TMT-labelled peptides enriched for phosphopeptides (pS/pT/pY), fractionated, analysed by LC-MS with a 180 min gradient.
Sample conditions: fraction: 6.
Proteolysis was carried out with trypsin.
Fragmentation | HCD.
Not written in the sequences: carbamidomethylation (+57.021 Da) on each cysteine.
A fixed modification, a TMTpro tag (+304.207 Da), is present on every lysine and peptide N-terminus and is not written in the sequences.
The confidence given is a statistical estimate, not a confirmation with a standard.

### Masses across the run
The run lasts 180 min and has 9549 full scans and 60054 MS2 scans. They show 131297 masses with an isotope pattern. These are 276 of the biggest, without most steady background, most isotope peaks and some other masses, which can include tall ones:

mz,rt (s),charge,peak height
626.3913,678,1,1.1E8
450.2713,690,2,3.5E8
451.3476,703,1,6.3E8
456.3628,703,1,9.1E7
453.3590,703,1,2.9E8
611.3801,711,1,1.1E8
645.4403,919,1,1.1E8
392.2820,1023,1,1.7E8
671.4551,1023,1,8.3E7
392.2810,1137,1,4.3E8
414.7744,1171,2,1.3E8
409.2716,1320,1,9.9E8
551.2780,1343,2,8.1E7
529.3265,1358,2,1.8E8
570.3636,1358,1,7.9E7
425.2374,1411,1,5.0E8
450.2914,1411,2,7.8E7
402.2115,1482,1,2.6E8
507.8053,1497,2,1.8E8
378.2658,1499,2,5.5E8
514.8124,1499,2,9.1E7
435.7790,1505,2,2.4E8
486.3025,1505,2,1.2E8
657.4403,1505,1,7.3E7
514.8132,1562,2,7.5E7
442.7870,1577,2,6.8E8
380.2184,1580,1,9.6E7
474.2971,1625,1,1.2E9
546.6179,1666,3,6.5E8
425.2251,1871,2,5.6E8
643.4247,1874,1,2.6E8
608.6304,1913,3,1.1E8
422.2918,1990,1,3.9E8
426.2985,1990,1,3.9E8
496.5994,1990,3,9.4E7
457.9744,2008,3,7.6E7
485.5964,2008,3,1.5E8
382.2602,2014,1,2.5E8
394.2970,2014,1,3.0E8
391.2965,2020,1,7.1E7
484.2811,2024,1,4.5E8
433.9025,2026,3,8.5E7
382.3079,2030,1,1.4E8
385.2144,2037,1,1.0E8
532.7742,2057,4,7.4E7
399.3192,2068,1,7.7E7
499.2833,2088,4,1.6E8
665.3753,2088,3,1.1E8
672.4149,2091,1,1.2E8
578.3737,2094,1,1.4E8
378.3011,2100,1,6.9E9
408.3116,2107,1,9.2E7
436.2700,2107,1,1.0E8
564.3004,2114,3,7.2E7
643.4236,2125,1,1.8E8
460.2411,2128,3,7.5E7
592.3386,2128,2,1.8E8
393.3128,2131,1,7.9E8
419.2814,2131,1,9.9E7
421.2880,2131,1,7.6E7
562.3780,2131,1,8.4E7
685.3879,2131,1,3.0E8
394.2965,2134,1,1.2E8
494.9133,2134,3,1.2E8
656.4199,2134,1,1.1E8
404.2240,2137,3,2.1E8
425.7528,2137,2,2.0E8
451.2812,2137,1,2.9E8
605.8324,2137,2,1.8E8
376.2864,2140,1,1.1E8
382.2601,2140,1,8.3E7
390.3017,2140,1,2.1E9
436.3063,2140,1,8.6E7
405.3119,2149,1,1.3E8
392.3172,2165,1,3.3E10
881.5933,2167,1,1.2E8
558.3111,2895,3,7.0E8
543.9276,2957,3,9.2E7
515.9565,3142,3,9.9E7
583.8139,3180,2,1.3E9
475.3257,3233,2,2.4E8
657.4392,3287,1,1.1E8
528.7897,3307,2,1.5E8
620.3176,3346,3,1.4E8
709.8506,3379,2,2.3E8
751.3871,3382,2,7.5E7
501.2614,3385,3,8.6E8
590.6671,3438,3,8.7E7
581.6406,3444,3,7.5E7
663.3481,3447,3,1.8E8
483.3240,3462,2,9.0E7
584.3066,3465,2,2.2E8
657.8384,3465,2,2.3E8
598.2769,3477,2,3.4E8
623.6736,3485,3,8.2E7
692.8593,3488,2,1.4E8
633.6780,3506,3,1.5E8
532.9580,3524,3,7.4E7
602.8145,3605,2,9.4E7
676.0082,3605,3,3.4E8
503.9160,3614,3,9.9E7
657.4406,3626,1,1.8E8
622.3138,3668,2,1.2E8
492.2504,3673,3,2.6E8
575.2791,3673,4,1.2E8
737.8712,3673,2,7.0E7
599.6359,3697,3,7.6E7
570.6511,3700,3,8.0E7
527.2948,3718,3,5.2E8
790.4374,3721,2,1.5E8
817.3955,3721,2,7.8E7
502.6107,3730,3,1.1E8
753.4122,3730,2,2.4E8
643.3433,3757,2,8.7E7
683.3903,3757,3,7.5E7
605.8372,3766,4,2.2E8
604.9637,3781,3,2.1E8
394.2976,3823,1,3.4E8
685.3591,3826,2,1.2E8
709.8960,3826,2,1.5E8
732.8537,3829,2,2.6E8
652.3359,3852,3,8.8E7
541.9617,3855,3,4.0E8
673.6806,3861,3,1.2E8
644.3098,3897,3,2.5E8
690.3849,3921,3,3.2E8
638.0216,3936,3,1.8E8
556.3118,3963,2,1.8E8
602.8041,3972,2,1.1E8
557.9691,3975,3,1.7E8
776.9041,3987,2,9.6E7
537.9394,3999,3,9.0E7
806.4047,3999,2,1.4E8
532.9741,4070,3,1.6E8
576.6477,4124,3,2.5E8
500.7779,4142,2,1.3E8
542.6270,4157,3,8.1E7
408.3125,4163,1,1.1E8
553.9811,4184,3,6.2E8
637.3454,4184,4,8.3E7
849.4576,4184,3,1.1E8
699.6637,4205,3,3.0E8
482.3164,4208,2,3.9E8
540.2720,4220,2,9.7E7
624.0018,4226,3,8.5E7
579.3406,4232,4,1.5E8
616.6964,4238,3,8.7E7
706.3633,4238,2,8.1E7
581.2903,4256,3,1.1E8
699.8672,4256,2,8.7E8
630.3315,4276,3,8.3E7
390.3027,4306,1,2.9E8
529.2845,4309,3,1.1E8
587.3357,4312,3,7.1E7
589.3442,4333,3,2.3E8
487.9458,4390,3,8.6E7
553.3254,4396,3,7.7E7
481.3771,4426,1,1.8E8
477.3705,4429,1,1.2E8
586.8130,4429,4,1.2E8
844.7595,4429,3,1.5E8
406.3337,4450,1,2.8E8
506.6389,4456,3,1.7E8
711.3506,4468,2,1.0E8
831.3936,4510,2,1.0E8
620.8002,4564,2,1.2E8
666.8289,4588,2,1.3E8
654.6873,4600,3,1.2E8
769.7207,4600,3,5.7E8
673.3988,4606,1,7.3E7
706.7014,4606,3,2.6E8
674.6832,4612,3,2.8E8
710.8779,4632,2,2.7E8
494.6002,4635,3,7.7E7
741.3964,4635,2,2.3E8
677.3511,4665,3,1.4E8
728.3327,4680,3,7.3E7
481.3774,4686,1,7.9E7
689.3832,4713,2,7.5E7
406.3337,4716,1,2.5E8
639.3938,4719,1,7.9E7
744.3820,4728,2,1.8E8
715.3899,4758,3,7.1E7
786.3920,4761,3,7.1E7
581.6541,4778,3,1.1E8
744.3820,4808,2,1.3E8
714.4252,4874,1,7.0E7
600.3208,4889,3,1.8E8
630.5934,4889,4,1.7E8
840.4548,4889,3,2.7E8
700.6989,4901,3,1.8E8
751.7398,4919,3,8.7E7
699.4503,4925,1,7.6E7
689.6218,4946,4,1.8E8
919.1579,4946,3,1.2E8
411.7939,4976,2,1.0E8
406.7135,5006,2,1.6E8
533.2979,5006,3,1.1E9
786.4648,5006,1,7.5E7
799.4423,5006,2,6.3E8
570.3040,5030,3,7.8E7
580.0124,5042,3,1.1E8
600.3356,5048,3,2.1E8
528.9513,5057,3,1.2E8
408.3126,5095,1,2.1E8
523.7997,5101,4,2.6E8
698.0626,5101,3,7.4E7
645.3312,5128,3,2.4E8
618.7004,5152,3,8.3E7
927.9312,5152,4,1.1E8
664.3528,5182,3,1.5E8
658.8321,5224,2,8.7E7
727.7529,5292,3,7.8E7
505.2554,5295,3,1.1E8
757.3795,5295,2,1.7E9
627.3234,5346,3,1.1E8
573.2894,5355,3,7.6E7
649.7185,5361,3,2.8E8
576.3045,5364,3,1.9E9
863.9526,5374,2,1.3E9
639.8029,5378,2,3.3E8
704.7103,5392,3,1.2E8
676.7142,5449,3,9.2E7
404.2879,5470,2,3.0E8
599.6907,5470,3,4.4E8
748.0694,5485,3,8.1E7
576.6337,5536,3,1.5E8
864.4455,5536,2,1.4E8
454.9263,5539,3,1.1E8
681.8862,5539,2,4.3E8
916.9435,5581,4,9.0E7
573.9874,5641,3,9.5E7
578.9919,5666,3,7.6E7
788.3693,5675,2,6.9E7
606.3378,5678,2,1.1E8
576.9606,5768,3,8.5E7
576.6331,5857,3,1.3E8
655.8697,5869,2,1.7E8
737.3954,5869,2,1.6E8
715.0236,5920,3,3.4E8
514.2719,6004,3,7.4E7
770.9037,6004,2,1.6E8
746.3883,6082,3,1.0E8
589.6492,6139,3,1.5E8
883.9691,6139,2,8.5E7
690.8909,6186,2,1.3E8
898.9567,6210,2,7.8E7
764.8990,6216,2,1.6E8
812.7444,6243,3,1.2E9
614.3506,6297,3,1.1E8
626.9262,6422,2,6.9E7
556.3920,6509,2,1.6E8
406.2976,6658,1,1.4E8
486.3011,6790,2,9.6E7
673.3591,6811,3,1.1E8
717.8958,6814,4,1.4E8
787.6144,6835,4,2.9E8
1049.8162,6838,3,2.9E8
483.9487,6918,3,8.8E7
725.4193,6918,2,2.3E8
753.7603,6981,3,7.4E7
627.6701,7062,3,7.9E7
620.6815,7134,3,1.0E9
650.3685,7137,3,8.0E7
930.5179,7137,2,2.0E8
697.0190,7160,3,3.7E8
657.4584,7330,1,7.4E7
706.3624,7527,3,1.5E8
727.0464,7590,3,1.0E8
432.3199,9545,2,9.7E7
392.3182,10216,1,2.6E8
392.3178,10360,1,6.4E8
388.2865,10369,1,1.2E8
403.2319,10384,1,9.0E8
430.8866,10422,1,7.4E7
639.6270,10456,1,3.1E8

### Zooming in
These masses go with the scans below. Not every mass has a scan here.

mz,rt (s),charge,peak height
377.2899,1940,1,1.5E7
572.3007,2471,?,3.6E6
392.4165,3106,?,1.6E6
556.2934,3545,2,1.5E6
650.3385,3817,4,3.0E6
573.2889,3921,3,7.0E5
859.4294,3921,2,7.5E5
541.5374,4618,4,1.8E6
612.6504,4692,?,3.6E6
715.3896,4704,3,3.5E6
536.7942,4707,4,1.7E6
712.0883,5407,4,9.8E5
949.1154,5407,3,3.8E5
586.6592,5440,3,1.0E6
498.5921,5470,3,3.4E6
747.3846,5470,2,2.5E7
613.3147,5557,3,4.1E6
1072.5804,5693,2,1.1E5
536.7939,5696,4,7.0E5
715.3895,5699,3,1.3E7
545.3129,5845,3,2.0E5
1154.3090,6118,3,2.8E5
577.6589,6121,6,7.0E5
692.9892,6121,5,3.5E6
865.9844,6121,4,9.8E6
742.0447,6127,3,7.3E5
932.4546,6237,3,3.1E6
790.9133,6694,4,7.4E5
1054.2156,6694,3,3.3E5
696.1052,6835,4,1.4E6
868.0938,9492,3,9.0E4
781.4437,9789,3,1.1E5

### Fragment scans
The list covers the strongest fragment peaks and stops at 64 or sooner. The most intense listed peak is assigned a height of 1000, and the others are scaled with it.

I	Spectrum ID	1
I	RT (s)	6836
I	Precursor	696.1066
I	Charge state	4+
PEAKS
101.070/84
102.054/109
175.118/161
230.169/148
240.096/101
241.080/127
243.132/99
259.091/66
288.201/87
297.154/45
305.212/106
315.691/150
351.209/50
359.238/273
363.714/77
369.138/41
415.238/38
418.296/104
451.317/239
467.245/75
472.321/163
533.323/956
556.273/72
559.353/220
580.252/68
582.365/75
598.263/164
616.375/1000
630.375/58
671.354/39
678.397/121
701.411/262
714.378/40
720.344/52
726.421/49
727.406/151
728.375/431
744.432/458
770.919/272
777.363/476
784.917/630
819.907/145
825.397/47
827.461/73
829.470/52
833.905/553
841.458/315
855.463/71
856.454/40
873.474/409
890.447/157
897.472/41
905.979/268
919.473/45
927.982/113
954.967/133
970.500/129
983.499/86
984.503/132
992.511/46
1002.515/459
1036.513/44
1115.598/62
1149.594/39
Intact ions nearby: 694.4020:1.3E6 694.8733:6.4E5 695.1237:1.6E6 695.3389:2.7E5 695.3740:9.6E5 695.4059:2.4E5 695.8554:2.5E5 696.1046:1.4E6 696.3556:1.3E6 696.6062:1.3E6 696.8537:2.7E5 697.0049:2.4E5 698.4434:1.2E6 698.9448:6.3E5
Peak labels:
175.118  y1 +R
288.201  y2 +L
359.238  y3 +A
472.321  y4 +I
559.353  y5 +S
616.375  y6 +G
744.432  y7 +Q
873.474  y8 +E
1002.515  y9 +E
1115.598  y10 +L
418.296  b1 +L
533.323  b2 +D
630.375  b3 +P
701.411  b4 +A
829.470  b5 +Q
720.344  b10++
777.363  b11++ +N
833.905  b12++ +L
890.447  b13++ +L
954.967  b14++ +E
726.421  y7-H2O
727.406  y7-NH3
363.714  y7-H2O++
855.463  y8-H2O
856.454  y8-NH3
984.503  y9-H2O
927.982  y17-H3PO4++
671.354  b10-H3PO4++
728.375  b11-H3PO4++
784.917  b12-H3PO4++
825.397  b12-NH3++
841.458  b13-H3PO4++
905.979  b14-H3PO4++
970.500  b15-H3PO4++
241.080  int. EE-H2O
243.132  int. LE
259.091  int. EE
297.154  int. PAQ
101.070  imm Q
102.054  imm E
305.212  tag ion
Assignment: LDPAQS(+79.97)ASRENLLEEQGSIALR, 70% or LDPAQSAS(+79.97)RENLLEEQGSIALR, 25%

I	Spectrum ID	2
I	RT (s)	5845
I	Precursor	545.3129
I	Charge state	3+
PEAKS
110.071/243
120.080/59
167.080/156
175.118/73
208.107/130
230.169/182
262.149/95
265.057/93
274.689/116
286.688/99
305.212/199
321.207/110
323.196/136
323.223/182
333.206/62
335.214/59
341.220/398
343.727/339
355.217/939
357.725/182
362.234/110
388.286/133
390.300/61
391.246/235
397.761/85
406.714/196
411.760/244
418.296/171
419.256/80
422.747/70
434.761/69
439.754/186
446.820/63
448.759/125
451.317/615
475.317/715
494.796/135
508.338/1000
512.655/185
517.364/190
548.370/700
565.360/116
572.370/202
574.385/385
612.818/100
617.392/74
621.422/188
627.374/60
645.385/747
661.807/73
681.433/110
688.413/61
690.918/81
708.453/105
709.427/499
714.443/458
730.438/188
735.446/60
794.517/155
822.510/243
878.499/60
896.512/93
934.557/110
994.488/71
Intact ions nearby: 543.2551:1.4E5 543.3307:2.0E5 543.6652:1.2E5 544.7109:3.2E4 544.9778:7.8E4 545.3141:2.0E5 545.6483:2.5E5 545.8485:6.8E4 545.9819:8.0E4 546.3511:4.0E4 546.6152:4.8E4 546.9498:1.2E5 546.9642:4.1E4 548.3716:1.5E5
Peak labels:
451.317  y1 +K
508.338  y2 +G
621.422  y3 +L
708.453  y4 +S
418.296  b1 +L
517.364  b2 +V
574.385  b3 +G
730.438  b5-H3PO4
994.488  b7-H2O
390.300  a1
305.212  tag ion
Assignment: LVGS(+79.97)SPSLGK via the M+1 peak, 90%

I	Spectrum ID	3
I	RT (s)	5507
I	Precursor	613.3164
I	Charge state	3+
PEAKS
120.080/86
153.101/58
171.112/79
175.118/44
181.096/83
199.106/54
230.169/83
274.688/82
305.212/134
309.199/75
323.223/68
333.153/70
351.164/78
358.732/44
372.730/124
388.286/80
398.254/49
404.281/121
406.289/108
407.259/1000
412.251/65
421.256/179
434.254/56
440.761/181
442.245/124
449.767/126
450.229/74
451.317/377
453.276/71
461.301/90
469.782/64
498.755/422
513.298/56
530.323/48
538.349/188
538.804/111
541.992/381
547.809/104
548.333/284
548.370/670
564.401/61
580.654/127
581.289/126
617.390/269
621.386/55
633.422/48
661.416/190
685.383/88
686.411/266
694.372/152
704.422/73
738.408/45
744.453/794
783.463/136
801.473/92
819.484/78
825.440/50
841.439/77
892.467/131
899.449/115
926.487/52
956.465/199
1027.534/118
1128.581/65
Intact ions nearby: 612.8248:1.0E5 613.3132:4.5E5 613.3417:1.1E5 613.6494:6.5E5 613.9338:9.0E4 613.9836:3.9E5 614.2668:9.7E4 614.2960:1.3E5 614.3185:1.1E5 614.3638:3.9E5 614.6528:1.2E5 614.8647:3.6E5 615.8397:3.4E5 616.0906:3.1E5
Peak labels:
451.317  y1 +K
548.370  y2 +P
274.688  y2++
899.449  y5 +PSS(+79.97)
450.229  y5++
498.755  y6++ +P
404.281  b1 +V
461.301  b2 +G
548.333  b3 +S
661.416  b4 +L
617.390  y3-H3PO4
309.199  y3-H3PO4++
704.422  y4-H3PO4
801.473  y5-H3PO4
449.767  y6-H3PO4++
530.323  b3-H2O
744.453  b5-H3PO4
633.422  a4
580.654  prec-H3PO4+++
305.212  tag ion
Assignment: VGSLT(+79.97)PPSS(+79.97)PK, 98%

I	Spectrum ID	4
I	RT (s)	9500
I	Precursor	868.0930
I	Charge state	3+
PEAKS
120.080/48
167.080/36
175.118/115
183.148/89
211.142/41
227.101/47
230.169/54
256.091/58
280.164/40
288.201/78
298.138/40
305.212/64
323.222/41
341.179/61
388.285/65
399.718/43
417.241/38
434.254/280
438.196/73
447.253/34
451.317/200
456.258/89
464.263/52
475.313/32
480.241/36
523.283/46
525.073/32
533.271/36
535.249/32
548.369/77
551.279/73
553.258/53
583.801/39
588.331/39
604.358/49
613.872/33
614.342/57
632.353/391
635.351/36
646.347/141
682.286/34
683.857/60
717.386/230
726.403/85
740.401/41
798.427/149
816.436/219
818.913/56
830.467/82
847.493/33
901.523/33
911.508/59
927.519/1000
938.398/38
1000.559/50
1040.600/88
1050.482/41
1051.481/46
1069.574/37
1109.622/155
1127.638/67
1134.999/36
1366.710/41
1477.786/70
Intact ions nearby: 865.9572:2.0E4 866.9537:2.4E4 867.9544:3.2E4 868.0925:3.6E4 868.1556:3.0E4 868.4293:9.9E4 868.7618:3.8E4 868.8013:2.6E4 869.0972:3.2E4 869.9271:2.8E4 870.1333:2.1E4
Peak labels:
175.118  y1 +R
288.201  y2 +L
417.241  y3 +E
646.347  y5 +TQ
717.386  y6 +A
830.467  y7 +I
927.519  y8 +P
464.263  y8++
1040.600  y9 +L
434.254  b1 +E
632.353  b3 +PT
816.436  b5 +PS
1000.559  b7 +IA
1109.622  y10-H3PO4
614.342  b3-H2O
798.427  b5-H2O
911.508  b6-H2O
1069.574  b8-H3PO4
604.358  a3
183.148  int. LP-CO
211.142  int. LP
305.212  tag ion
Assignment: EPTPSIAS(+79.97)DIS(+79.97)LPIATQELR, 80% or EPTPS(+79.97)IASDIS(+79.97)LPIATQELR, 10%

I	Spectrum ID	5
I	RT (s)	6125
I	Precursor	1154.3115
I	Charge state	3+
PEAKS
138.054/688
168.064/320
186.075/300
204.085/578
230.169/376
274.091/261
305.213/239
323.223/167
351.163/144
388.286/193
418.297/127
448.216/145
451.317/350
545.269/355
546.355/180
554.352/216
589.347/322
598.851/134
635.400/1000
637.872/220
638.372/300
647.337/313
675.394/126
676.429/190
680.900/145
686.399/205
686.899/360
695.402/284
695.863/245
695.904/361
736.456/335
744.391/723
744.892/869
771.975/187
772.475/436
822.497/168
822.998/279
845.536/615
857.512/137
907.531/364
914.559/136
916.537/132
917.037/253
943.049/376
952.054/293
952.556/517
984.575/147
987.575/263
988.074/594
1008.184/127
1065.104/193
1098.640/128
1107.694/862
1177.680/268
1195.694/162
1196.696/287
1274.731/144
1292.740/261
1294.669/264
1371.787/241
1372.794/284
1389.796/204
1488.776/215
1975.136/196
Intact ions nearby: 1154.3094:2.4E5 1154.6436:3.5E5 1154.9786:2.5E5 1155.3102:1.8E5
Peak labels:
451.317  y1 +K
635.400  y3 +PS
845.536  y5 +PL
647.337  y9++
695.863  y10++ +P
744.391  y11++ +P
418.297  b1 +L
546.355  b2 +Q
675.394  b3 +E
1107.694  b4 +K
554.352  b4++
736.456  b8++
771.975  b9++ +A
822.497  b10++ +T
916.537  b12++ +ST
952.054  b13++ +A
987.575  b14++ +A
914.559  y6-H3PO4
1098.640  y8-H3PO4
1195.694  y9-H3PO4
1292.740  y10-H3PO4
1389.796  y11-H3PO4
695.402  y11-H3PO4++
907.531  b12-H2O++
943.049  b13-H2O++
305.213  tag ion
695.904  y11-H3PO4++ isotope
744.892  y11++ isotope
822.998  b10++ isotope
917.037  b12++ isotope
952.556  b13++ isotope
988.074  b14++ isotope
Assignment: LQEKPPAVATSTAAPPPPSS(+79.97)PLPSK, 95%

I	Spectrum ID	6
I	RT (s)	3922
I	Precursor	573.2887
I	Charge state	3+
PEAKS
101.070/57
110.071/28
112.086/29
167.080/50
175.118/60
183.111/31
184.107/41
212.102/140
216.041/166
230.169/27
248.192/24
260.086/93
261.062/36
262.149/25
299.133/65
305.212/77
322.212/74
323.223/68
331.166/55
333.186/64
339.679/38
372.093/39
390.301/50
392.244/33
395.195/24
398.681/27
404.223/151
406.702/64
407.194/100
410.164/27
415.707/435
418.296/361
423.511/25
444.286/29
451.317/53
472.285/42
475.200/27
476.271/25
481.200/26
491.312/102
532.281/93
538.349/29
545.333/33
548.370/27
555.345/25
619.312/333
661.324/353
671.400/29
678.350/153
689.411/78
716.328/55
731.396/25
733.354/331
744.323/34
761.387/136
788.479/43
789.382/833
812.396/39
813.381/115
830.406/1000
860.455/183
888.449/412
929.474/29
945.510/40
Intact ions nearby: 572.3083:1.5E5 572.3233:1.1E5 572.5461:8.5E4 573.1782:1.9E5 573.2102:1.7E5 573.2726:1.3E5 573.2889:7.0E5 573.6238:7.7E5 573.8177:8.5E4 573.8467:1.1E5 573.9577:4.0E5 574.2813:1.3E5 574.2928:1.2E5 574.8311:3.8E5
Peak labels:
175.118  y1 +R
262.149  y2 +S
333.186  y3 +A
404.223  y4 +A
532.281  y5 +Q
619.312  y6 +S
733.354  y7 +N
830.406  y8 +P
415.707  y8++
929.474  y9 +V
418.296  b1 +L
661.324  b2 +Y(+79.97)
789.382  b3 +Q
888.449  b4 +V
716.328  y7-NH3
812.396  y8-H2O
813.381  y8-NH3
406.702  y8-H2O++
407.194  y8-NH3++
390.301  a1
761.387  a3
860.455  a4
184.107  int. PN-CO
212.102  int. PN
299.133  int. PNS
372.093  int. Y(+79.97)Q
101.070  imm Q
112.086  imm R-NH3
216.041  imm Y(ph)
305.212  tag ion
Assignment: LY(+79.97)QVPNSQAASR, 99%

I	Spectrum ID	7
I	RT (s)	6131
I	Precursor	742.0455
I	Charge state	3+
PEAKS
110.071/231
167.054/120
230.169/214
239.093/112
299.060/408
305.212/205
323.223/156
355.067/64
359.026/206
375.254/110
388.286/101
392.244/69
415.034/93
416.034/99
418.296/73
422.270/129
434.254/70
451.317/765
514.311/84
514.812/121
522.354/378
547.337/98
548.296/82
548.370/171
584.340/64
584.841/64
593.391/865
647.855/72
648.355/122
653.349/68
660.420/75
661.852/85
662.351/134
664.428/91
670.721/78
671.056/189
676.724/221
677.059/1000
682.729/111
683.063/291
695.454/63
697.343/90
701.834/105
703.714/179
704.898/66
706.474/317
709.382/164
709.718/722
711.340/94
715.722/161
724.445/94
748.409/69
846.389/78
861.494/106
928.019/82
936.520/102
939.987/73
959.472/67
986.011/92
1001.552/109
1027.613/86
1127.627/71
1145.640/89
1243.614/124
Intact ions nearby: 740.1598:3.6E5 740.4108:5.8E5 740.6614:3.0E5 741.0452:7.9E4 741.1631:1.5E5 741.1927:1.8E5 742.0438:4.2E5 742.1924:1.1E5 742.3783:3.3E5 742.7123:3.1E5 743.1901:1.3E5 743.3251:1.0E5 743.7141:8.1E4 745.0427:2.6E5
Peak labels:
451.317  y1 +K
522.354  y2 +A
593.391  y3 +A
706.474  y4 +I
422.270  y5++ +H
1027.613  y7 +PS
514.311  y7++
392.244  b1 +S
846.389  b5
959.472  b6 +L
584.340  y9-H3PO4++
548.296  b3-H3PO4
748.409  b5-H3PO4
861.494  b6-H3PO4
709.382  prec-H3PO4+++
110.071  imm H
305.212  tag ion
584.841  y9-H3PO4++ isotope
Assignment: SSS(+79.97)SLLAS(+79.97)PSHIAAK, 50% or SS(+79.97)SSLLAS(+79.97)PSHIAAK, 25% or SSSS(+79.97)LLAS(+79.97)PSHIAAK, 20%

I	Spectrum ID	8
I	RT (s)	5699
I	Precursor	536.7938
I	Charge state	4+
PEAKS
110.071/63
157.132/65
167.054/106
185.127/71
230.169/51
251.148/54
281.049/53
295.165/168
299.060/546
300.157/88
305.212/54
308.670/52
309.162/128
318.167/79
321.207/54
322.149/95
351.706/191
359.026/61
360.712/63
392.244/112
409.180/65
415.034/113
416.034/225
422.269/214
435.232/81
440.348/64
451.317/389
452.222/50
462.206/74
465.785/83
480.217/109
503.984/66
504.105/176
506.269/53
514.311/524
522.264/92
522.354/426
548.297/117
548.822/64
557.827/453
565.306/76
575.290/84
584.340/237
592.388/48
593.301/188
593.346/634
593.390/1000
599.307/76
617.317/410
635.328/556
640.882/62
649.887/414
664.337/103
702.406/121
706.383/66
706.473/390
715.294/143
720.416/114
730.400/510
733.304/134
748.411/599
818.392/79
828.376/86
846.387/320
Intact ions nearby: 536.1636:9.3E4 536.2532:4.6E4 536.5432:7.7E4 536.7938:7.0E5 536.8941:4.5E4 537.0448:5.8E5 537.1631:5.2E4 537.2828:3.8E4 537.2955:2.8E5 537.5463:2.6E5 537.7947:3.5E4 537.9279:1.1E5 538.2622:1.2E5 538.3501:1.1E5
Peak labels:
451.317  y1 +K
522.354  y2 +A
593.390  y3 +A
706.473  y4 +I
422.269  y5++ +H
465.785  y6++ +S
514.311  y7++ +P
557.827  y8++ +S
593.346  y9++ +A
649.887  y10++ +L
392.244  b1 +S
733.304  b4 +S(+79.97)SS
846.387  b5 +L
548.822  y8-H2O++
584.340  y9-H2O++
640.882  y10-H2O++
548.297  b3-H3PO4
635.328  b4-H3PO4
715.294  b4-H2O
748.411  b5-H3PO4
828.376  b5-H2O
818.392  a5
157.132  int. LA-CO
185.127  int. LA
251.148  int. HI
322.149  int. PSH
409.180  int. SPSH
435.232  int. PSHI
506.269  int. PSHIA
110.071  imm H
305.212  tag ion
Assignment: SS(+79.97)SSLLASPSHIAAK, 85% or SSS(+79.97)SLLASPSHIAAK, 15%

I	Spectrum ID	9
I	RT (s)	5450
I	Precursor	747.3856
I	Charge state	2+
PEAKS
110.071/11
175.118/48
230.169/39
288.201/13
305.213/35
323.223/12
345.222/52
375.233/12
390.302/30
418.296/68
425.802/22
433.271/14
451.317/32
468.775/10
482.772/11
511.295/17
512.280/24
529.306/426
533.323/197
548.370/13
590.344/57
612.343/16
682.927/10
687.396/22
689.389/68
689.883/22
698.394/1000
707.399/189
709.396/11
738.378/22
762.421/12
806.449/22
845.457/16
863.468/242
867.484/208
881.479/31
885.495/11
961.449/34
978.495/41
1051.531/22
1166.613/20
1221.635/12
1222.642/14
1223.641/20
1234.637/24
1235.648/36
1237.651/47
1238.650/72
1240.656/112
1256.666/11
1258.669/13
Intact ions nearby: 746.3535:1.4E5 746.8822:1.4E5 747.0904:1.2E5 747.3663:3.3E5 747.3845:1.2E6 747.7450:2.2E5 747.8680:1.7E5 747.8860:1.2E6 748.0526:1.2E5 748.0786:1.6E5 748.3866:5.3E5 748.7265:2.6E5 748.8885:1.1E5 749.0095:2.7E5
Peak labels:
175.118  y1 +R
288.201  y2 +L
375.233  y3 +S
529.306  y5 +PG
961.449  y9
418.296  b1 +I
533.323  b2 +D
590.344  b3 +G
687.396  b4 +P
511.295  y5-H2O
512.280  y5-NH3
612.343  y6-H3PO4
709.396  y7-H3PO4
806.449  y8-H3PO4
863.468  y9-H3PO4
978.495  y10-H3PO4
867.484  b6-H3PO4
390.302  a1
698.394  prec-H3PO4++
738.378  prec-H2O++
305.213  tag ion
Assignment: IDGPPT(+79.97)PGSLR, 99%

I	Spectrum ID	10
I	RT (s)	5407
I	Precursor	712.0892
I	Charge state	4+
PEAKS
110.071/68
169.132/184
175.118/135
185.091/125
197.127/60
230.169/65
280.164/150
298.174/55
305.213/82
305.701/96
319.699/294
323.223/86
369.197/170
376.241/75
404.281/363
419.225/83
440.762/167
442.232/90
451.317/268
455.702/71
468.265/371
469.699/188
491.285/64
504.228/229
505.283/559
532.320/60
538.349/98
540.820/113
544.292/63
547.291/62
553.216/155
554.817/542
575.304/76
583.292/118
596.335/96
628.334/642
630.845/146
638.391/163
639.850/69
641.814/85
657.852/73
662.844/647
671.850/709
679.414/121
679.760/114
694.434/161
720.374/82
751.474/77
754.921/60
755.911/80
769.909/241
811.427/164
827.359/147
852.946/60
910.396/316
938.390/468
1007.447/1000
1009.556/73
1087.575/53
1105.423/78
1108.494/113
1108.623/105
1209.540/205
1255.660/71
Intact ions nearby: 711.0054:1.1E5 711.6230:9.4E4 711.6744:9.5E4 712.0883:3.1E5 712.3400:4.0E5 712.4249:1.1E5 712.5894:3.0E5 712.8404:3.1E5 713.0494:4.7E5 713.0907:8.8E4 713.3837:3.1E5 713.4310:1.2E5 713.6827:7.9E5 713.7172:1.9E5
Peak labels:
175.118  y1 +R
369.197  y3 +GH
468.265  y4 +V
583.292  y5 +D
827.359  y7 +DE
1105.423  y9 +PT(+79.97)
553.216  y9++
404.281  b1 +V
638.391  b3 +PH
319.699  b3++
751.474  b4 +L
376.241  b4++
440.762  b5++ +E
1009.556  b6 +E
505.283  b6++
1108.623  b7 +V
554.817  b7++
1255.660  b8 +M(+15.99)
628.334  b8++
671.850  b9++ +S
720.374  b10++ +P
769.909  b11++ +V
910.396  y8-H3PO4
455.702  y8-H3PO4++
1007.447  y9-H3PO4
504.228  y9-H3PO4++
1108.494  y10-H3PO4
1209.540  y11-H3PO4
662.844  b9-H2O++
811.427  b12-H2O++
169.132  int. PV-CO
185.091  int. SP
197.127  int. PV
280.164  int. PVT-H2O
298.174  int. PVT
110.071  imm H
305.213  tag ion
Assignment: VPHLEEVM(+15.99)SPVTTPT(+79.97)DEDVGHR, 99%

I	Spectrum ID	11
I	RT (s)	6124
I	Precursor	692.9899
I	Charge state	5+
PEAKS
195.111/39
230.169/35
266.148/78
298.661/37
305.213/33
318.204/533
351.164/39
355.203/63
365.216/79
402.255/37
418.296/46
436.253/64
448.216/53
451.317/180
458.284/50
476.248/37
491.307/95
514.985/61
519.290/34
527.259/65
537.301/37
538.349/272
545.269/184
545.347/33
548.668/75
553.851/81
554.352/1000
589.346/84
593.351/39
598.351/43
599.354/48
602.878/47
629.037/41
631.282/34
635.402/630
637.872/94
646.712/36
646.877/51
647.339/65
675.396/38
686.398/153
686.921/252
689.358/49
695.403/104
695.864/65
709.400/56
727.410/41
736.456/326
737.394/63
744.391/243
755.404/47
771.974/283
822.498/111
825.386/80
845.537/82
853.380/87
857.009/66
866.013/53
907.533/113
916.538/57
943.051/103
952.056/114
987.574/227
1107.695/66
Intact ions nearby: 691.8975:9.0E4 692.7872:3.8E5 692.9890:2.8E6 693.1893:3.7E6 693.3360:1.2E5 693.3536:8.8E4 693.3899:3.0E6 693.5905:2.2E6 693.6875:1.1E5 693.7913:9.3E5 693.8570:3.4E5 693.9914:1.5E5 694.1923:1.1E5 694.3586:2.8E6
The same neutral mass as scan 5, in a different charge state and at about the same time. The peaks in common include scan 5's b13++, b14++, y1, y3, y5, y9++, y10++ and y11++.
Peak labels:
451.317  y1 +K
538.349  y2 +S
635.402  y3 +P
318.204  y3++
845.537  y5 +PL
647.339  y9++
695.864  y10++ +P
744.391  y11++ +P
418.296  b1 +L
675.396  b3 +QE
1107.695  b4 +K
554.352  b4++
602.878  b5++ +P
686.921  b7++ +PA
736.456  b8++ +V
771.974  b9++ +A
822.498  b10++ +T
866.013  b11++ +S
916.538  b12++ +T
952.056  b13++ +A
987.574  b14++ +A
598.351  y9-H3PO4++
646.877  y10-H3PO4++
695.403  y11-H3PO4++
545.347  b4-H2O++
857.009  b11-H2O++
907.533  b12-H2O++
943.051  b13-H2O++
195.111  int. PP
266.148  int. PPA
365.216  int. PPAV
436.253  int. PPAVA
476.248  int. PPPPS
537.301  int. PPAVAT
305.213  tag ion
Assignment: LQEKPPAVATSTAAPPPPSS(+79.97)PLPSK, 90% or LQEKPPAVATSTAAPPPPS(+79.97)SPLPSK, 10%

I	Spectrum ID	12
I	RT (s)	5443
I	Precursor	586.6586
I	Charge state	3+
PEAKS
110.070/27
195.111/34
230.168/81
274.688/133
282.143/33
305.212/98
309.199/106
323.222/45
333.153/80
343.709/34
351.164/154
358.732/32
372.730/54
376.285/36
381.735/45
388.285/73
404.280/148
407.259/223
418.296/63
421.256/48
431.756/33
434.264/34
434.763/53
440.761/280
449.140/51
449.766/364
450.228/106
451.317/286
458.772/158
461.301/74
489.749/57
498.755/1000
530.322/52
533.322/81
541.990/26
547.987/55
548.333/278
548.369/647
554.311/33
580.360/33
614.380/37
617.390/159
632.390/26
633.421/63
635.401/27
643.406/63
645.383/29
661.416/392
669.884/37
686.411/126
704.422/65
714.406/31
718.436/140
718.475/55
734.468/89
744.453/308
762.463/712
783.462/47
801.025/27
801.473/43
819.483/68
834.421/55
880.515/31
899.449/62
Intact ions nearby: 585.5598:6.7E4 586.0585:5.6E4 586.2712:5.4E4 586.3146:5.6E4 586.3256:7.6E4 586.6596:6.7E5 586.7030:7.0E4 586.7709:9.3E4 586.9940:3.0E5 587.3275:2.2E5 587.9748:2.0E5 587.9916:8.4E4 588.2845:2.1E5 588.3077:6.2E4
Compared with scan 3, this peptide measures about 79.97 Da lighter. The peaks in common include that scan's b3, b4, y1, y2, y2++, y5, y5++ and y6++.
Peak labels:
451.317  y1 +K
548.369  y2 +P
274.688  y2++
899.449  y5 +PSS(+79.97)
450.228  y5++
498.755  y6++ +P
404.280  b1 +V
461.301  b2 +G
548.333  b3 +S
661.416  b4 +L
762.463  b5 +T
617.390  y3-H3PO4
309.199  y3-H3PO4++
704.422  y4-H3PO4
801.473  y5-H3PO4
449.766  y6-H3PO4++
489.749  y6-H2O++
530.322  b3-H2O
643.406  b4-H2O
744.453  b5-H2O
376.285  a1
633.421  a4
734.468  a5
195.111  int. PP
282.143  int. PPS
449.140  int. PPSS(+79.97)
305.212  tag ion
Assignment: VGSLTPPSS(+79.97)PK, 90% or VGSLTPPS(+79.97)SPK, 5%

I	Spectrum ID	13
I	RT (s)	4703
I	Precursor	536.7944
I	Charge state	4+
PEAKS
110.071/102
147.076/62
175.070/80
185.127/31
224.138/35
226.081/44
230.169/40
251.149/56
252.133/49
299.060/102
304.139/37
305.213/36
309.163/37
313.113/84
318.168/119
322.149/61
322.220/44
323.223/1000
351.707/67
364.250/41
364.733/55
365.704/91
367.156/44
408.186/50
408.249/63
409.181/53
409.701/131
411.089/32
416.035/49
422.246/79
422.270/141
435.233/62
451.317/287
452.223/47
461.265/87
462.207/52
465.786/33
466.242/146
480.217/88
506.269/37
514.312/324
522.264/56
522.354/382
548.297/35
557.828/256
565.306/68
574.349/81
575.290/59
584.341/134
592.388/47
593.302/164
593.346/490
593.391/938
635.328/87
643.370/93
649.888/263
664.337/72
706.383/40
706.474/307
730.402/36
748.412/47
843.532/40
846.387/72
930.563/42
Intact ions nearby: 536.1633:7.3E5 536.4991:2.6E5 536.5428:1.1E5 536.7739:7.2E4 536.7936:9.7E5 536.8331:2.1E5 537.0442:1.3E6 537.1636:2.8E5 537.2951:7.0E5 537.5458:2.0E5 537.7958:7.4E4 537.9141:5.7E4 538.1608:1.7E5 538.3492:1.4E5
Peak labels:
451.317  y1 +K
522.354  y2 +A
593.391  y3 +A
706.474  y4 +I
843.532  y5 +H
422.270  y5++
930.563  y6 +S
465.786  y6++
514.312  y7++ +P
557.828  y8++ +S
593.346  y9++ +A
649.888  y10++ +L
846.387  b5
584.341  y9-H2O++
461.265  b2-H3PO4
548.297  b3-H3PO4
635.328  b4-H3PO4
748.412  b5-H3PO4
364.250  a1
147.076  int. SS-CO
175.070  int. SS
185.127  int. LA
251.149  int. HI
304.139  int. PSH-H2O
322.149  int. PSH
409.181  int. SPSH
435.233  int. PSHI
506.269  int. PSHIA
110.071  imm H
305.213  tag ion
Assignment: SS(+79.97)SSLLASPSHIAAK, 50% or SSS(+79.97)SLLASPSHIAAK, 20% or S(+79.97)SSSLLASPSHIAAK, 15% or SSSS(+79.97)LLASPSHIAAK, 10%

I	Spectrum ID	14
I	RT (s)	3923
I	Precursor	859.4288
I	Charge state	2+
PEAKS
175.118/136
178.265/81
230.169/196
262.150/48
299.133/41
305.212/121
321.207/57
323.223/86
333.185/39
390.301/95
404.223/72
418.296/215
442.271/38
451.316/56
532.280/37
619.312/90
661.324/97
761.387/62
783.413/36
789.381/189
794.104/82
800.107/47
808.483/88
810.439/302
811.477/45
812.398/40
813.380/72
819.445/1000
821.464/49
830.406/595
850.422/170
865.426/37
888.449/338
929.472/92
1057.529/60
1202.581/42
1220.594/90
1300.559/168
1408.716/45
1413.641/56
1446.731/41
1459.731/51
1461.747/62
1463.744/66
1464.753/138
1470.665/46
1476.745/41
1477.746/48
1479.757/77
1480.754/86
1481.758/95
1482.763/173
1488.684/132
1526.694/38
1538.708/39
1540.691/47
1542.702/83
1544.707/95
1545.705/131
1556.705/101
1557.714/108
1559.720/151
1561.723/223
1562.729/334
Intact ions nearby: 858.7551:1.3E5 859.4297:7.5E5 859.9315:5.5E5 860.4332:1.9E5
Same neutral mass as scan 6, at another charge and at about the same time. Recurring here: scan 6's y1, y2, y3, y4, y5, y6, y8 and y9.
Peak labels:
175.118  y1 +R
262.150  y2 +S
333.185  y3 +A
404.223  y4 +A
532.280  y5 +Q
619.312  y6 +S
830.406  y8 +PN
929.472  y9 +V
1057.529  y10 +Q
1300.559  y11 +Y(+79.97)
418.296  b1 +L
661.324  b2 +Y(+79.97)
789.381  b3 +Q
888.449  b4 +V
812.398  y8-H2O
813.380  y8-NH3
390.301  a1
761.387  a3
810.439  prec-H3PO4++
850.422  prec-H2O++
299.133  int. PNS
305.212  tag ion
Assignment: LY(+79.97)QVPNSQAASR, 99%

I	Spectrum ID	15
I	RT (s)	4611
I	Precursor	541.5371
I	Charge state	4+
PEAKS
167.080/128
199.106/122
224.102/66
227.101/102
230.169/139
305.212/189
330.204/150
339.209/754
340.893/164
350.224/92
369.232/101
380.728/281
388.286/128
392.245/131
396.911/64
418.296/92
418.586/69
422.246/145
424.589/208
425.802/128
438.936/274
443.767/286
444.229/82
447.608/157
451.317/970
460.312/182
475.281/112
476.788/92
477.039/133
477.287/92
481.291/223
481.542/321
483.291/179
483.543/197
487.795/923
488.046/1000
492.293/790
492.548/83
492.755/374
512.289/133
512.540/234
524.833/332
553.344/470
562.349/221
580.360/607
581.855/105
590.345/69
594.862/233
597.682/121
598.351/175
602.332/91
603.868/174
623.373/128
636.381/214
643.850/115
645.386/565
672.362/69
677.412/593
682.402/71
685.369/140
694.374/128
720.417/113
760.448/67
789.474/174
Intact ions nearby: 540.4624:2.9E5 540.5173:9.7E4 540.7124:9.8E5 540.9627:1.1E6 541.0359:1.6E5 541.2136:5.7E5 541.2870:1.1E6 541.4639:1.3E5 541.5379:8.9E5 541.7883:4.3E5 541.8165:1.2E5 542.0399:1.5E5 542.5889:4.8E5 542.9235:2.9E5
Peak labels:
451.317  y1 +K
580.360  y2 +E
677.412  y3 +P
339.209  y3++
418.296  b1 +L
425.802  b2++ +K
602.332  b5++ +S(+79.97)EG
562.349  y2-H2O
330.204  y3-H2O++
760.448  y4-H3PO4
380.728  y4-H3PO4++
460.312  b3-H3PO4++
524.833  b4-H3PO4++
553.344  b5-H3PO4++
603.868  b6-H3PO4++
643.850  b6-H2O++
694.374  b7-H3PO4++
305.212  tag ion
Assignment: LKS(+79.97)EGTT(+79.97)PEK via the M+1 peak, 95%

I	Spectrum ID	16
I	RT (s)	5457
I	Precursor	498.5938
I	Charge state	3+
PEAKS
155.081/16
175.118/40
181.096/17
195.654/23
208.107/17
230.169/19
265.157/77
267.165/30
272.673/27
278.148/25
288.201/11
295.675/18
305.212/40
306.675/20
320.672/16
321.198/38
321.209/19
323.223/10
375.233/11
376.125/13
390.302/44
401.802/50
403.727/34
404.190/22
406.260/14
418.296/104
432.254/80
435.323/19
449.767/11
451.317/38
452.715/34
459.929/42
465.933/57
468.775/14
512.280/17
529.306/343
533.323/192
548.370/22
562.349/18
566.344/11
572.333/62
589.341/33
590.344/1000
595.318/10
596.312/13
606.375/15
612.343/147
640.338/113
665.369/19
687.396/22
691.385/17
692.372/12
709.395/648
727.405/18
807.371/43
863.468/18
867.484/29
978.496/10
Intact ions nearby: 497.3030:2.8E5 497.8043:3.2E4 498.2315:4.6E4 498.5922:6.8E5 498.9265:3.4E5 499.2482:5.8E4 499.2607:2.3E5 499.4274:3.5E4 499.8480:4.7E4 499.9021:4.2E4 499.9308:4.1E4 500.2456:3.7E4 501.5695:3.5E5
The same neutral mass as scan 9, in a different charge state and at about the same time. Recurring here: that scan's b1, b2, b3, b4, y1, y2, y3 and y5.
Peak labels:
175.118  y1 +R
288.201  y2 +L
375.233  y3 +S
432.254  y4 +G
529.306  y5 +P
265.157  y5++
807.371  y7 +PT(+79.97)
404.190  y7++
452.715  y8++ +P
418.296  b1 +I
533.323  b2 +D
590.344  b3 +G
687.396  b4 +P
512.280  y5-NH3
612.343  y6-H3PO4
306.675  y6-H3PO4++
709.395  y7-H3PO4
403.727  y8-H3PO4++
863.468  y9-H3PO4
978.496  y10-H3PO4
572.333  b3-H2O
867.484  b6-H3PO4
390.302  a1
562.349  a3
465.933  prec-H3PO4+++
155.081  int. GP
376.125  int. PPT(+79.97)
305.212  tag ion
Assignment: IDGPPT(+79.97)PGSLR, 99%

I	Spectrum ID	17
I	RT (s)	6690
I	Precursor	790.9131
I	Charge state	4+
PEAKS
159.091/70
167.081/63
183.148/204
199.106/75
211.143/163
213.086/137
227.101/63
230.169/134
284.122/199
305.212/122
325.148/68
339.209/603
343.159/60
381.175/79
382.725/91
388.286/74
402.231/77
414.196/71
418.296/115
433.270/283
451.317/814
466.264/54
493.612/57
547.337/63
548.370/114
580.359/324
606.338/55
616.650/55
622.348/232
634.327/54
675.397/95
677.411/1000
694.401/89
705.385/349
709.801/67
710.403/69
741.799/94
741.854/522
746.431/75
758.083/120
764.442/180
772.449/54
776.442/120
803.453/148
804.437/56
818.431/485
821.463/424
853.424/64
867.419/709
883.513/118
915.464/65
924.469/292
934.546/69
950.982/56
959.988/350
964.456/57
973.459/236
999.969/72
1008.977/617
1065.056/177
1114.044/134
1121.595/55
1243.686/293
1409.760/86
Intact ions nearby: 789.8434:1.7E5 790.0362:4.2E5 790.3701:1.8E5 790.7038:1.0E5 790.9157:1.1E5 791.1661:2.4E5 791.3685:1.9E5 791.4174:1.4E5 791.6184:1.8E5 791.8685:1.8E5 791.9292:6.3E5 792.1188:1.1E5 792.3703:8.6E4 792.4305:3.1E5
Peak labels:
451.317  y1 +K
580.359  y2 +E
677.411  y3 +P
339.209  y3++
764.442  y4 +S
382.725  y4++
821.463  y5 +G
934.546  y6 +L
418.296  b1 +L
547.337  b2 +E
675.397  b3 +Q
776.442  b4 +T
1243.686  b8
622.348  b8++
867.419  b12++
973.459  b14++ +PD
1008.977  b15++ +A
1114.044  b17++ +PL
746.431  y4-H2O
803.453  y5-H2O
804.437  y5-NH3
402.231  y5-H2O++
1409.760  b10-H3PO4
705.385  b10-H3PO4++
818.431  b12-H3PO4++
924.469  b14-H3PO4++
964.456  b14-H2O++
959.988  b15-H3PO4++
999.969  b15-H2O++
1065.056  b17-H3PO4++
1121.595  b18-H3PO4++
183.148  int. PL-CO
199.106  int. TP
211.143  int. PL
213.086  int. DP
227.101  int. PE
284.122  int. PDA
381.175  int. PDAP
305.212  tag ion
Assignment: LEQTPVRDPS(+79.97)PEPDAPLLGSPEK, 98%

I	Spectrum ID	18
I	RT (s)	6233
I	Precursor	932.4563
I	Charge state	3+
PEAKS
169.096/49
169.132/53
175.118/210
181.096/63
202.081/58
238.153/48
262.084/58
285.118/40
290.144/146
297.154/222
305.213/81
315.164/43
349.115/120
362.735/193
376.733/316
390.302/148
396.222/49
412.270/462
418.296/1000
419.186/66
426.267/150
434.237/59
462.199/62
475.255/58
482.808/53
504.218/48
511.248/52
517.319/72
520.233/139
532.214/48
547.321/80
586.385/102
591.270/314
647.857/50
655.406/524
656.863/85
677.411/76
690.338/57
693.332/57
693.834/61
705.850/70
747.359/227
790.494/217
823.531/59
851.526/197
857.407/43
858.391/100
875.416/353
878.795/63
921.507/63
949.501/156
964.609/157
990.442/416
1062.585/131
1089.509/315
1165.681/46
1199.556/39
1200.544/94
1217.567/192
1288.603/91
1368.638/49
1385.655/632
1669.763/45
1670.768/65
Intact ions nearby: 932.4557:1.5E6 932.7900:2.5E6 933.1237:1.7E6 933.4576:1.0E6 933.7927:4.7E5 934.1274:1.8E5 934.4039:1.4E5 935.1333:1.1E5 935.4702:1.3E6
Peak labels:
175.118  y1 +R
290.144  y2 +D
419.186  y3 +E
520.233  y4 +T
591.270  y5 +A
690.338  y6 +V
747.359  y7 +G
875.416  y8 +Q
990.442  y9 +D
1089.509  y10 +V
1217.567  y11 +Q
1288.603  y12 +A
1385.655  y13 +P
693.332  y13++
418.296  b1 +L
586.385  b3 +PA
949.501  b6 +S(+79.97)PV
1062.585  b7 +I
857.407  y8-H2O
858.391  y8-NH3
1199.556  y11-H2O
1200.544  y11-NH3
1368.638  y13-NH3
1669.763  y16-CH4SO
655.406  b4-H3PO4
851.526  b6-H3PO4
964.609  b7-H3PO4
1165.681  b9-H3PO4
390.302  a1
921.507  a6
169.096  int. PA
202.081  int. SN
262.084  int. NM(+15.99)
297.154  int. PAQ
315.164  int. ISN
349.115  int. SNM(+15.99)
396.222  int. PAQV
462.199  int. ISNM(+15.99)
511.248  int. PAQVD
532.214  int. PAS(+79.97)PV
305.213  tag ion
693.834  y13++ isotope
1670.768  y16-CH4SO isotope
Assignment: LPAS(+79.97)PVISNM(+15.99)PAQVDQGVATEDR, 99%

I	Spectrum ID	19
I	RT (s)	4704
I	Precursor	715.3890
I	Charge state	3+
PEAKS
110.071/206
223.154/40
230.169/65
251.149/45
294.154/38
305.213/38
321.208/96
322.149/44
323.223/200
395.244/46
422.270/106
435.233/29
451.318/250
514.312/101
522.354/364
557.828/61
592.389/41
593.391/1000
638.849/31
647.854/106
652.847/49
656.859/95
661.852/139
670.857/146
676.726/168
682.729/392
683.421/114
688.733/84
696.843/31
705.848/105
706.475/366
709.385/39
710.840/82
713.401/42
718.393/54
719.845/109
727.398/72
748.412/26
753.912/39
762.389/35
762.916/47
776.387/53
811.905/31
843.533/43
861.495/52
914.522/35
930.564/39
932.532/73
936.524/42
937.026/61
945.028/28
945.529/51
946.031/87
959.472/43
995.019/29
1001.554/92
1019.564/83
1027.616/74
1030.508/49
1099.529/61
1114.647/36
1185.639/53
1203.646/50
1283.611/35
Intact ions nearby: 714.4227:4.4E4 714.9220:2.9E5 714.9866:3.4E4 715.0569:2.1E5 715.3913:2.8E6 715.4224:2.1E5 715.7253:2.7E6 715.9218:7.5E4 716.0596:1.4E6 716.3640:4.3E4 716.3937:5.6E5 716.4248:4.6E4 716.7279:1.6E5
Peak labels:
451.318  y1 +K
522.354  y2 +A
593.391  y3 +A
706.475  y4 +I
843.533  y5 +H
422.270  y5++
930.564  y6 +S
1027.616  y7 +P
514.312  y7++
1114.647  y8 +S
557.828  y8++
959.472  b6
1030.508  b7 +A
719.845  b11++
776.387  b12++ +I
811.905  b13++ +A
748.412  b5-H3PO4
861.495  b6-H3PO4
932.532  b7-H3PO4
1019.564  b8-H3PO4
1099.529  b8-H2O
1203.646  b10-H3PO4
1283.611  b10-H2O
670.857  b11-H3PO4++
710.840  b11-H2O++
727.398  b12-H3PO4++
762.916  b13-H3PO4++
682.729  prec-H3PO4+++
709.385  prec-H2O+++
223.154  int. HI-CO
251.149  int. HI
322.149  int. PSH
435.233  int. PSHI
110.071  imm H
305.213  tag ion
Assignment: S(+79.97)SSSLLASPSHIAAK, 35% or SSS(+79.97)SLLASPSHIAAK, 25% or SSSS(+79.97)LLASPSHIAAK, 20% or SS(+79.97)SSLLASPSHIAAK, 15%

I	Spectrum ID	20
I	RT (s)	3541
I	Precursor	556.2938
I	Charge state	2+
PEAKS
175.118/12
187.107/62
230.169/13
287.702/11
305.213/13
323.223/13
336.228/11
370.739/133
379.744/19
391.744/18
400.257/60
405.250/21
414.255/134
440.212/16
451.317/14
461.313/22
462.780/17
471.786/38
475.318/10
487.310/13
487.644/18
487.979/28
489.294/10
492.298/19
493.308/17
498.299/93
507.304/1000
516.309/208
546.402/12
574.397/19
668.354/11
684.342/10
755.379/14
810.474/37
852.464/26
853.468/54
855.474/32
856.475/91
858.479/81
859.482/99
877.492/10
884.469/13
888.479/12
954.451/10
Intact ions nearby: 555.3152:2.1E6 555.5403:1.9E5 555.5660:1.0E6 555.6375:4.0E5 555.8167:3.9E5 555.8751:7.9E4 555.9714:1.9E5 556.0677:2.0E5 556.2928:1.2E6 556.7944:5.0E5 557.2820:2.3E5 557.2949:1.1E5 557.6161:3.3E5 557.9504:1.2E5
Peak labels:
187.107  y2 +PA
461.313  b1 +R
574.397  b2 +L
379.744  b4++ +PS
440.212  y5-H3PO4
370.739  b4-H2O++
414.255  b5-H3PO4++
462.780  b6-H3PO4++
546.402  a2
507.304  prec-H3PO4++
305.213  tag ion
Assignment: RLPSS(+79.97)PA, 65% or RLPS(+79.97)SPA, 35%

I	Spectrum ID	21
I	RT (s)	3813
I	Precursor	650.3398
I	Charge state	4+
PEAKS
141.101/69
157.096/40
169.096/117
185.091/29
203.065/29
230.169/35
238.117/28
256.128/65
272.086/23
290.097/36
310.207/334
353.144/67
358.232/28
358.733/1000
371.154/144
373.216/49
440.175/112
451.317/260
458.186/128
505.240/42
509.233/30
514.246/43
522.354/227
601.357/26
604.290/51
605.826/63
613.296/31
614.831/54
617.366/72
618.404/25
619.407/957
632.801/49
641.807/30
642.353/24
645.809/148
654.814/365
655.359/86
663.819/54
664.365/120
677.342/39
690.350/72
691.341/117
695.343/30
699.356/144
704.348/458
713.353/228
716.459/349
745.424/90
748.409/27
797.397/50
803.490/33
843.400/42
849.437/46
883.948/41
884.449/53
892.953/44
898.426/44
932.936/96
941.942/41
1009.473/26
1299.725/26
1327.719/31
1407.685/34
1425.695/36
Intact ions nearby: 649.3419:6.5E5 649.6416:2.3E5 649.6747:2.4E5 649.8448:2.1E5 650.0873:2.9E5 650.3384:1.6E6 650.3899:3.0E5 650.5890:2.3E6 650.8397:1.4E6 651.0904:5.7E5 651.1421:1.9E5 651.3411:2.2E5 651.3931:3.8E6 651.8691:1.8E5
Peak labels:
451.317  y1 +K
522.354  y2 +A
619.407  y3 +P
310.207  y3++
716.459  y4 +P
358.733  y4++
803.490  y5 +S
843.400  b4
514.246  b6++ +PS
613.296  b8++ +PT
663.819  b9++ +T
1425.695  b10 +V
713.353  b10++
797.397  b12++ +PA
898.426  b14++ +SD
941.942  b15++ +S
617.366  b3-H3PO4
745.424  b4-H3PO4
373.216  b4-H3PO4++
1009.473  b6-H2O
505.240  b6-H2O++
604.290  b8-H2O++
614.831  b9-H3PO4++
654.814  b9-H2O++
1327.719  b10-H3PO4
1407.685  b10-H2O
664.365  b10-H3PO4++
704.348  b10-H2O++
748.409  b12-H3PO4++
849.437  b14-H3PO4++
892.953  b15-H3PO4++
932.936  b15-H2O++
141.101  int. PA-CO
157.096  int. PS-CO
169.096  int. PA
185.091  int. PS
203.065  int. SD
238.117  int. PAS-H2O
256.128  int. PAS
272.086  int. SDS-H2O
290.097  int. SDS
371.154  int. PASD
458.186  int. PASDS
Assignment: RS(+79.97)SQPSPTTVPASDSPPAK, 50% or RSS(+79.97)QPSPTTVPASDSPPAK, 45%

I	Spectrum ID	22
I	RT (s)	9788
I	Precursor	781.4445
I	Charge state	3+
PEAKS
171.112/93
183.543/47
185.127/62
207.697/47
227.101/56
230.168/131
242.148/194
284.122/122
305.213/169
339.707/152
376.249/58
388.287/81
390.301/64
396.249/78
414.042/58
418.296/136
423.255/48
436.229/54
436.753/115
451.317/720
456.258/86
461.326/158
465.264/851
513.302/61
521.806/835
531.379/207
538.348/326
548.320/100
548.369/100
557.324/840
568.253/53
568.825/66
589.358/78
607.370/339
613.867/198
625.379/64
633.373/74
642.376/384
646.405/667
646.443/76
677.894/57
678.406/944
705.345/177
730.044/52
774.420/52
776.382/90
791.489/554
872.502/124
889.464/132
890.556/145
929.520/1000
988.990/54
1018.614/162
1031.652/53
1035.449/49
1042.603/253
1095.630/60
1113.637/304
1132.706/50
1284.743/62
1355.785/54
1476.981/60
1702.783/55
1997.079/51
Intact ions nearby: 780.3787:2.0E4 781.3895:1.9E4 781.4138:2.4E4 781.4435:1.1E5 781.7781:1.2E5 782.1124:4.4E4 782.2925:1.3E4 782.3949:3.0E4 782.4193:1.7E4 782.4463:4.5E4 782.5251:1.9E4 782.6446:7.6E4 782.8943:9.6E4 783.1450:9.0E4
Peak labels:
451.317  y1 +K
538.348  y2 +S
705.345  y3 +S(+79.97)
776.382  y4 +A
889.464  y5 +I
418.296  b1 +I
531.379  b2 +L
646.405  b3 +D
872.502  b5 +PE
929.520  b6 +G
1042.603  b7 +L
1113.637  b8 +A
607.370  y3-H3PO4
678.406  y4-H3PO4
339.707  y4-H3PO4++
791.489  y5-H3PO4
396.249  y5-H3PO4++
436.229  y5-H2O++
890.556  y6-H3PO4
1018.614  y8-H3PO4
1095.630  b8-H2O
390.301  a1
171.112  int. GL
185.127  int. LA
227.101  int. PE
242.148  int. GLA
284.122  int. PEG
305.213  tag ion
Assignment: ILDPEGLALGAVIAS(+79.97)SK, 98%

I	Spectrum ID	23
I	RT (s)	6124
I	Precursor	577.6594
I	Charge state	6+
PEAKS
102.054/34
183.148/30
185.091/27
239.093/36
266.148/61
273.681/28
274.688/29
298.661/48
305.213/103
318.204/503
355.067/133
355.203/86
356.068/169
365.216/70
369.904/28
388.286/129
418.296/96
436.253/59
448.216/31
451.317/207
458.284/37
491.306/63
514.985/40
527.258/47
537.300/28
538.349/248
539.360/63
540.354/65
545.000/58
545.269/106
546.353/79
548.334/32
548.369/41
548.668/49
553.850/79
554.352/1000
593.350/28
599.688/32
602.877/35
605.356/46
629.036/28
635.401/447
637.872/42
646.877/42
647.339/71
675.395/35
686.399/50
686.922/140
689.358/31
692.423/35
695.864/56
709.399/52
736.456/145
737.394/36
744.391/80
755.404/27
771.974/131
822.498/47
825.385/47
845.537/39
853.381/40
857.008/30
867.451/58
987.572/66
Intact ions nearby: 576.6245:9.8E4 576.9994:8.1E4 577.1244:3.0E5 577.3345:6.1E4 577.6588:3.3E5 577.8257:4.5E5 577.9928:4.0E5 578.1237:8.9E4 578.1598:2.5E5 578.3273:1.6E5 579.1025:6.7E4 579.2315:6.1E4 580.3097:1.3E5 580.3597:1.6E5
Same neutral mass as scan 5, in a different charge state and at about the same time. The peaks in common include scan 5's b10++, b14++, y1, y3, y5, y9++, y10++ and y11++.
Peak labels:
451.317  y1 +K
538.349  y2 +S
635.401  y3 +P
318.204  y3++
845.537  y5 +PL
647.339  y9++
695.864  y10++ +P
744.391  y11++ +P
418.296  b1 +L
546.353  b2 +Q
675.395  b3 +E
554.352  b4++ +K
602.877  b5++ +P
686.922  b7++ +PA
736.456  b8++ +V
771.974  b9++ +A
822.498  b10++ +T
987.572  b14++
646.877  y10-H3PO4++
857.008  b11-H2O++
185.091  int. PS
266.148  int. PPA
365.216  int. PPAV
436.253  int. PPAVA
537.300  int. PPAVAT
102.054  imm E
305.213  tag ion
Assignment: LQEKPPAVATSTAAPPPPSS(+79.97)PLPSK, 85% or LQEKPPAVATSTAAPPPPS(+79.97)SPLPSK, 15%

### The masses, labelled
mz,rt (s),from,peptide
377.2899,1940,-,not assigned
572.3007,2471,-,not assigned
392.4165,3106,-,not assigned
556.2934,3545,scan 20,RLPSS(+79.97)PA (site uncertain)
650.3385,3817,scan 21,RS(+79.97)SQPSPTTVPASDSPPAK (site uncertain)
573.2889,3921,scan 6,LY(+79.97)QVPNSQAASR
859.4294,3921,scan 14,LY(+79.97)QVPNSQAASR
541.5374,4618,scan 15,LKS(+79.97)EGTT(+79.97)PEK via the M+1 peak
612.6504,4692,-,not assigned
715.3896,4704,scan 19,S(+79.97)SSSLLASPSHIAAK (site uncertain)
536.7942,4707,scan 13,SS(+79.97)SSLLASPSHIAAK (site uncertain)
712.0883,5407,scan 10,VPHLEEVM(+15.99)SPVTTPT(+79.97)DEDVGHR
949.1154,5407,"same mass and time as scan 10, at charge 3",VPHLEEVM(+15.99)SPVTTPT(+79.97)DEDVGHR
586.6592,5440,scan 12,VGSLTPPSS(+79.97)PK (site uncertain)
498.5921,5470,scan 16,IDGPPT(+79.97)PGSLR
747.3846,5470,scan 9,IDGPPT(+79.97)PGSLR
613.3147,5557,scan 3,VGSLT(+79.97)PPSS(+79.97)PK
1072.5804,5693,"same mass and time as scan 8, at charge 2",SS(+79.97)SSLLASPSHIAAK (site uncertain)
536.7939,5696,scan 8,SS(+79.97)SSLLASPSHIAAK (site uncertain)
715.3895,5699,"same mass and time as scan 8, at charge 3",SS(+79.97)SSLLASPSHIAAK (site uncertain)
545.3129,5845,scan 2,LVGS(+79.97)SPSLGK via the M+1 peak
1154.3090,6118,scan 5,LQEKPPAVATSTAAPPPPSS(+79.97)PLPSK
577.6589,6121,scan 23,LQEKPPAVATSTAAPPPPSS(+79.97)PLPSK (site uncertain)
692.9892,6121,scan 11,LQEKPPAVATSTAAPPPPSS(+79.97)PLPSK (site uncertain)
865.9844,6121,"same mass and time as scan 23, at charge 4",LQEKPPAVATSTAAPPPPSS(+79.97)PLPSK (site uncertain)
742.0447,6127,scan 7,SSS(+79.97)SLLAS(+79.97)PSHIAAK (site uncertain)
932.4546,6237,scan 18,LPAS(+79.97)PVISNM(+15.99)PAQVDQGVATEDR
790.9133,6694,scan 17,LEQTPVRDPS(+79.97)PEPDAPLLGSPEK
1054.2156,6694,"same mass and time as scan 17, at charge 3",LEQTPVRDPS(+79.97)PEPDAPLLGSPEK
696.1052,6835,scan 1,LDPAQS(+79.97)ASRENLLEEQGSIALR (site uncertain)
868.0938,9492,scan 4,EPTPSIAS(+79.97)DIS(+79.97)LPIATQELR (site uncertain)
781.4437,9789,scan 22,ILDPEGLALGAVIAS(+79.97)SK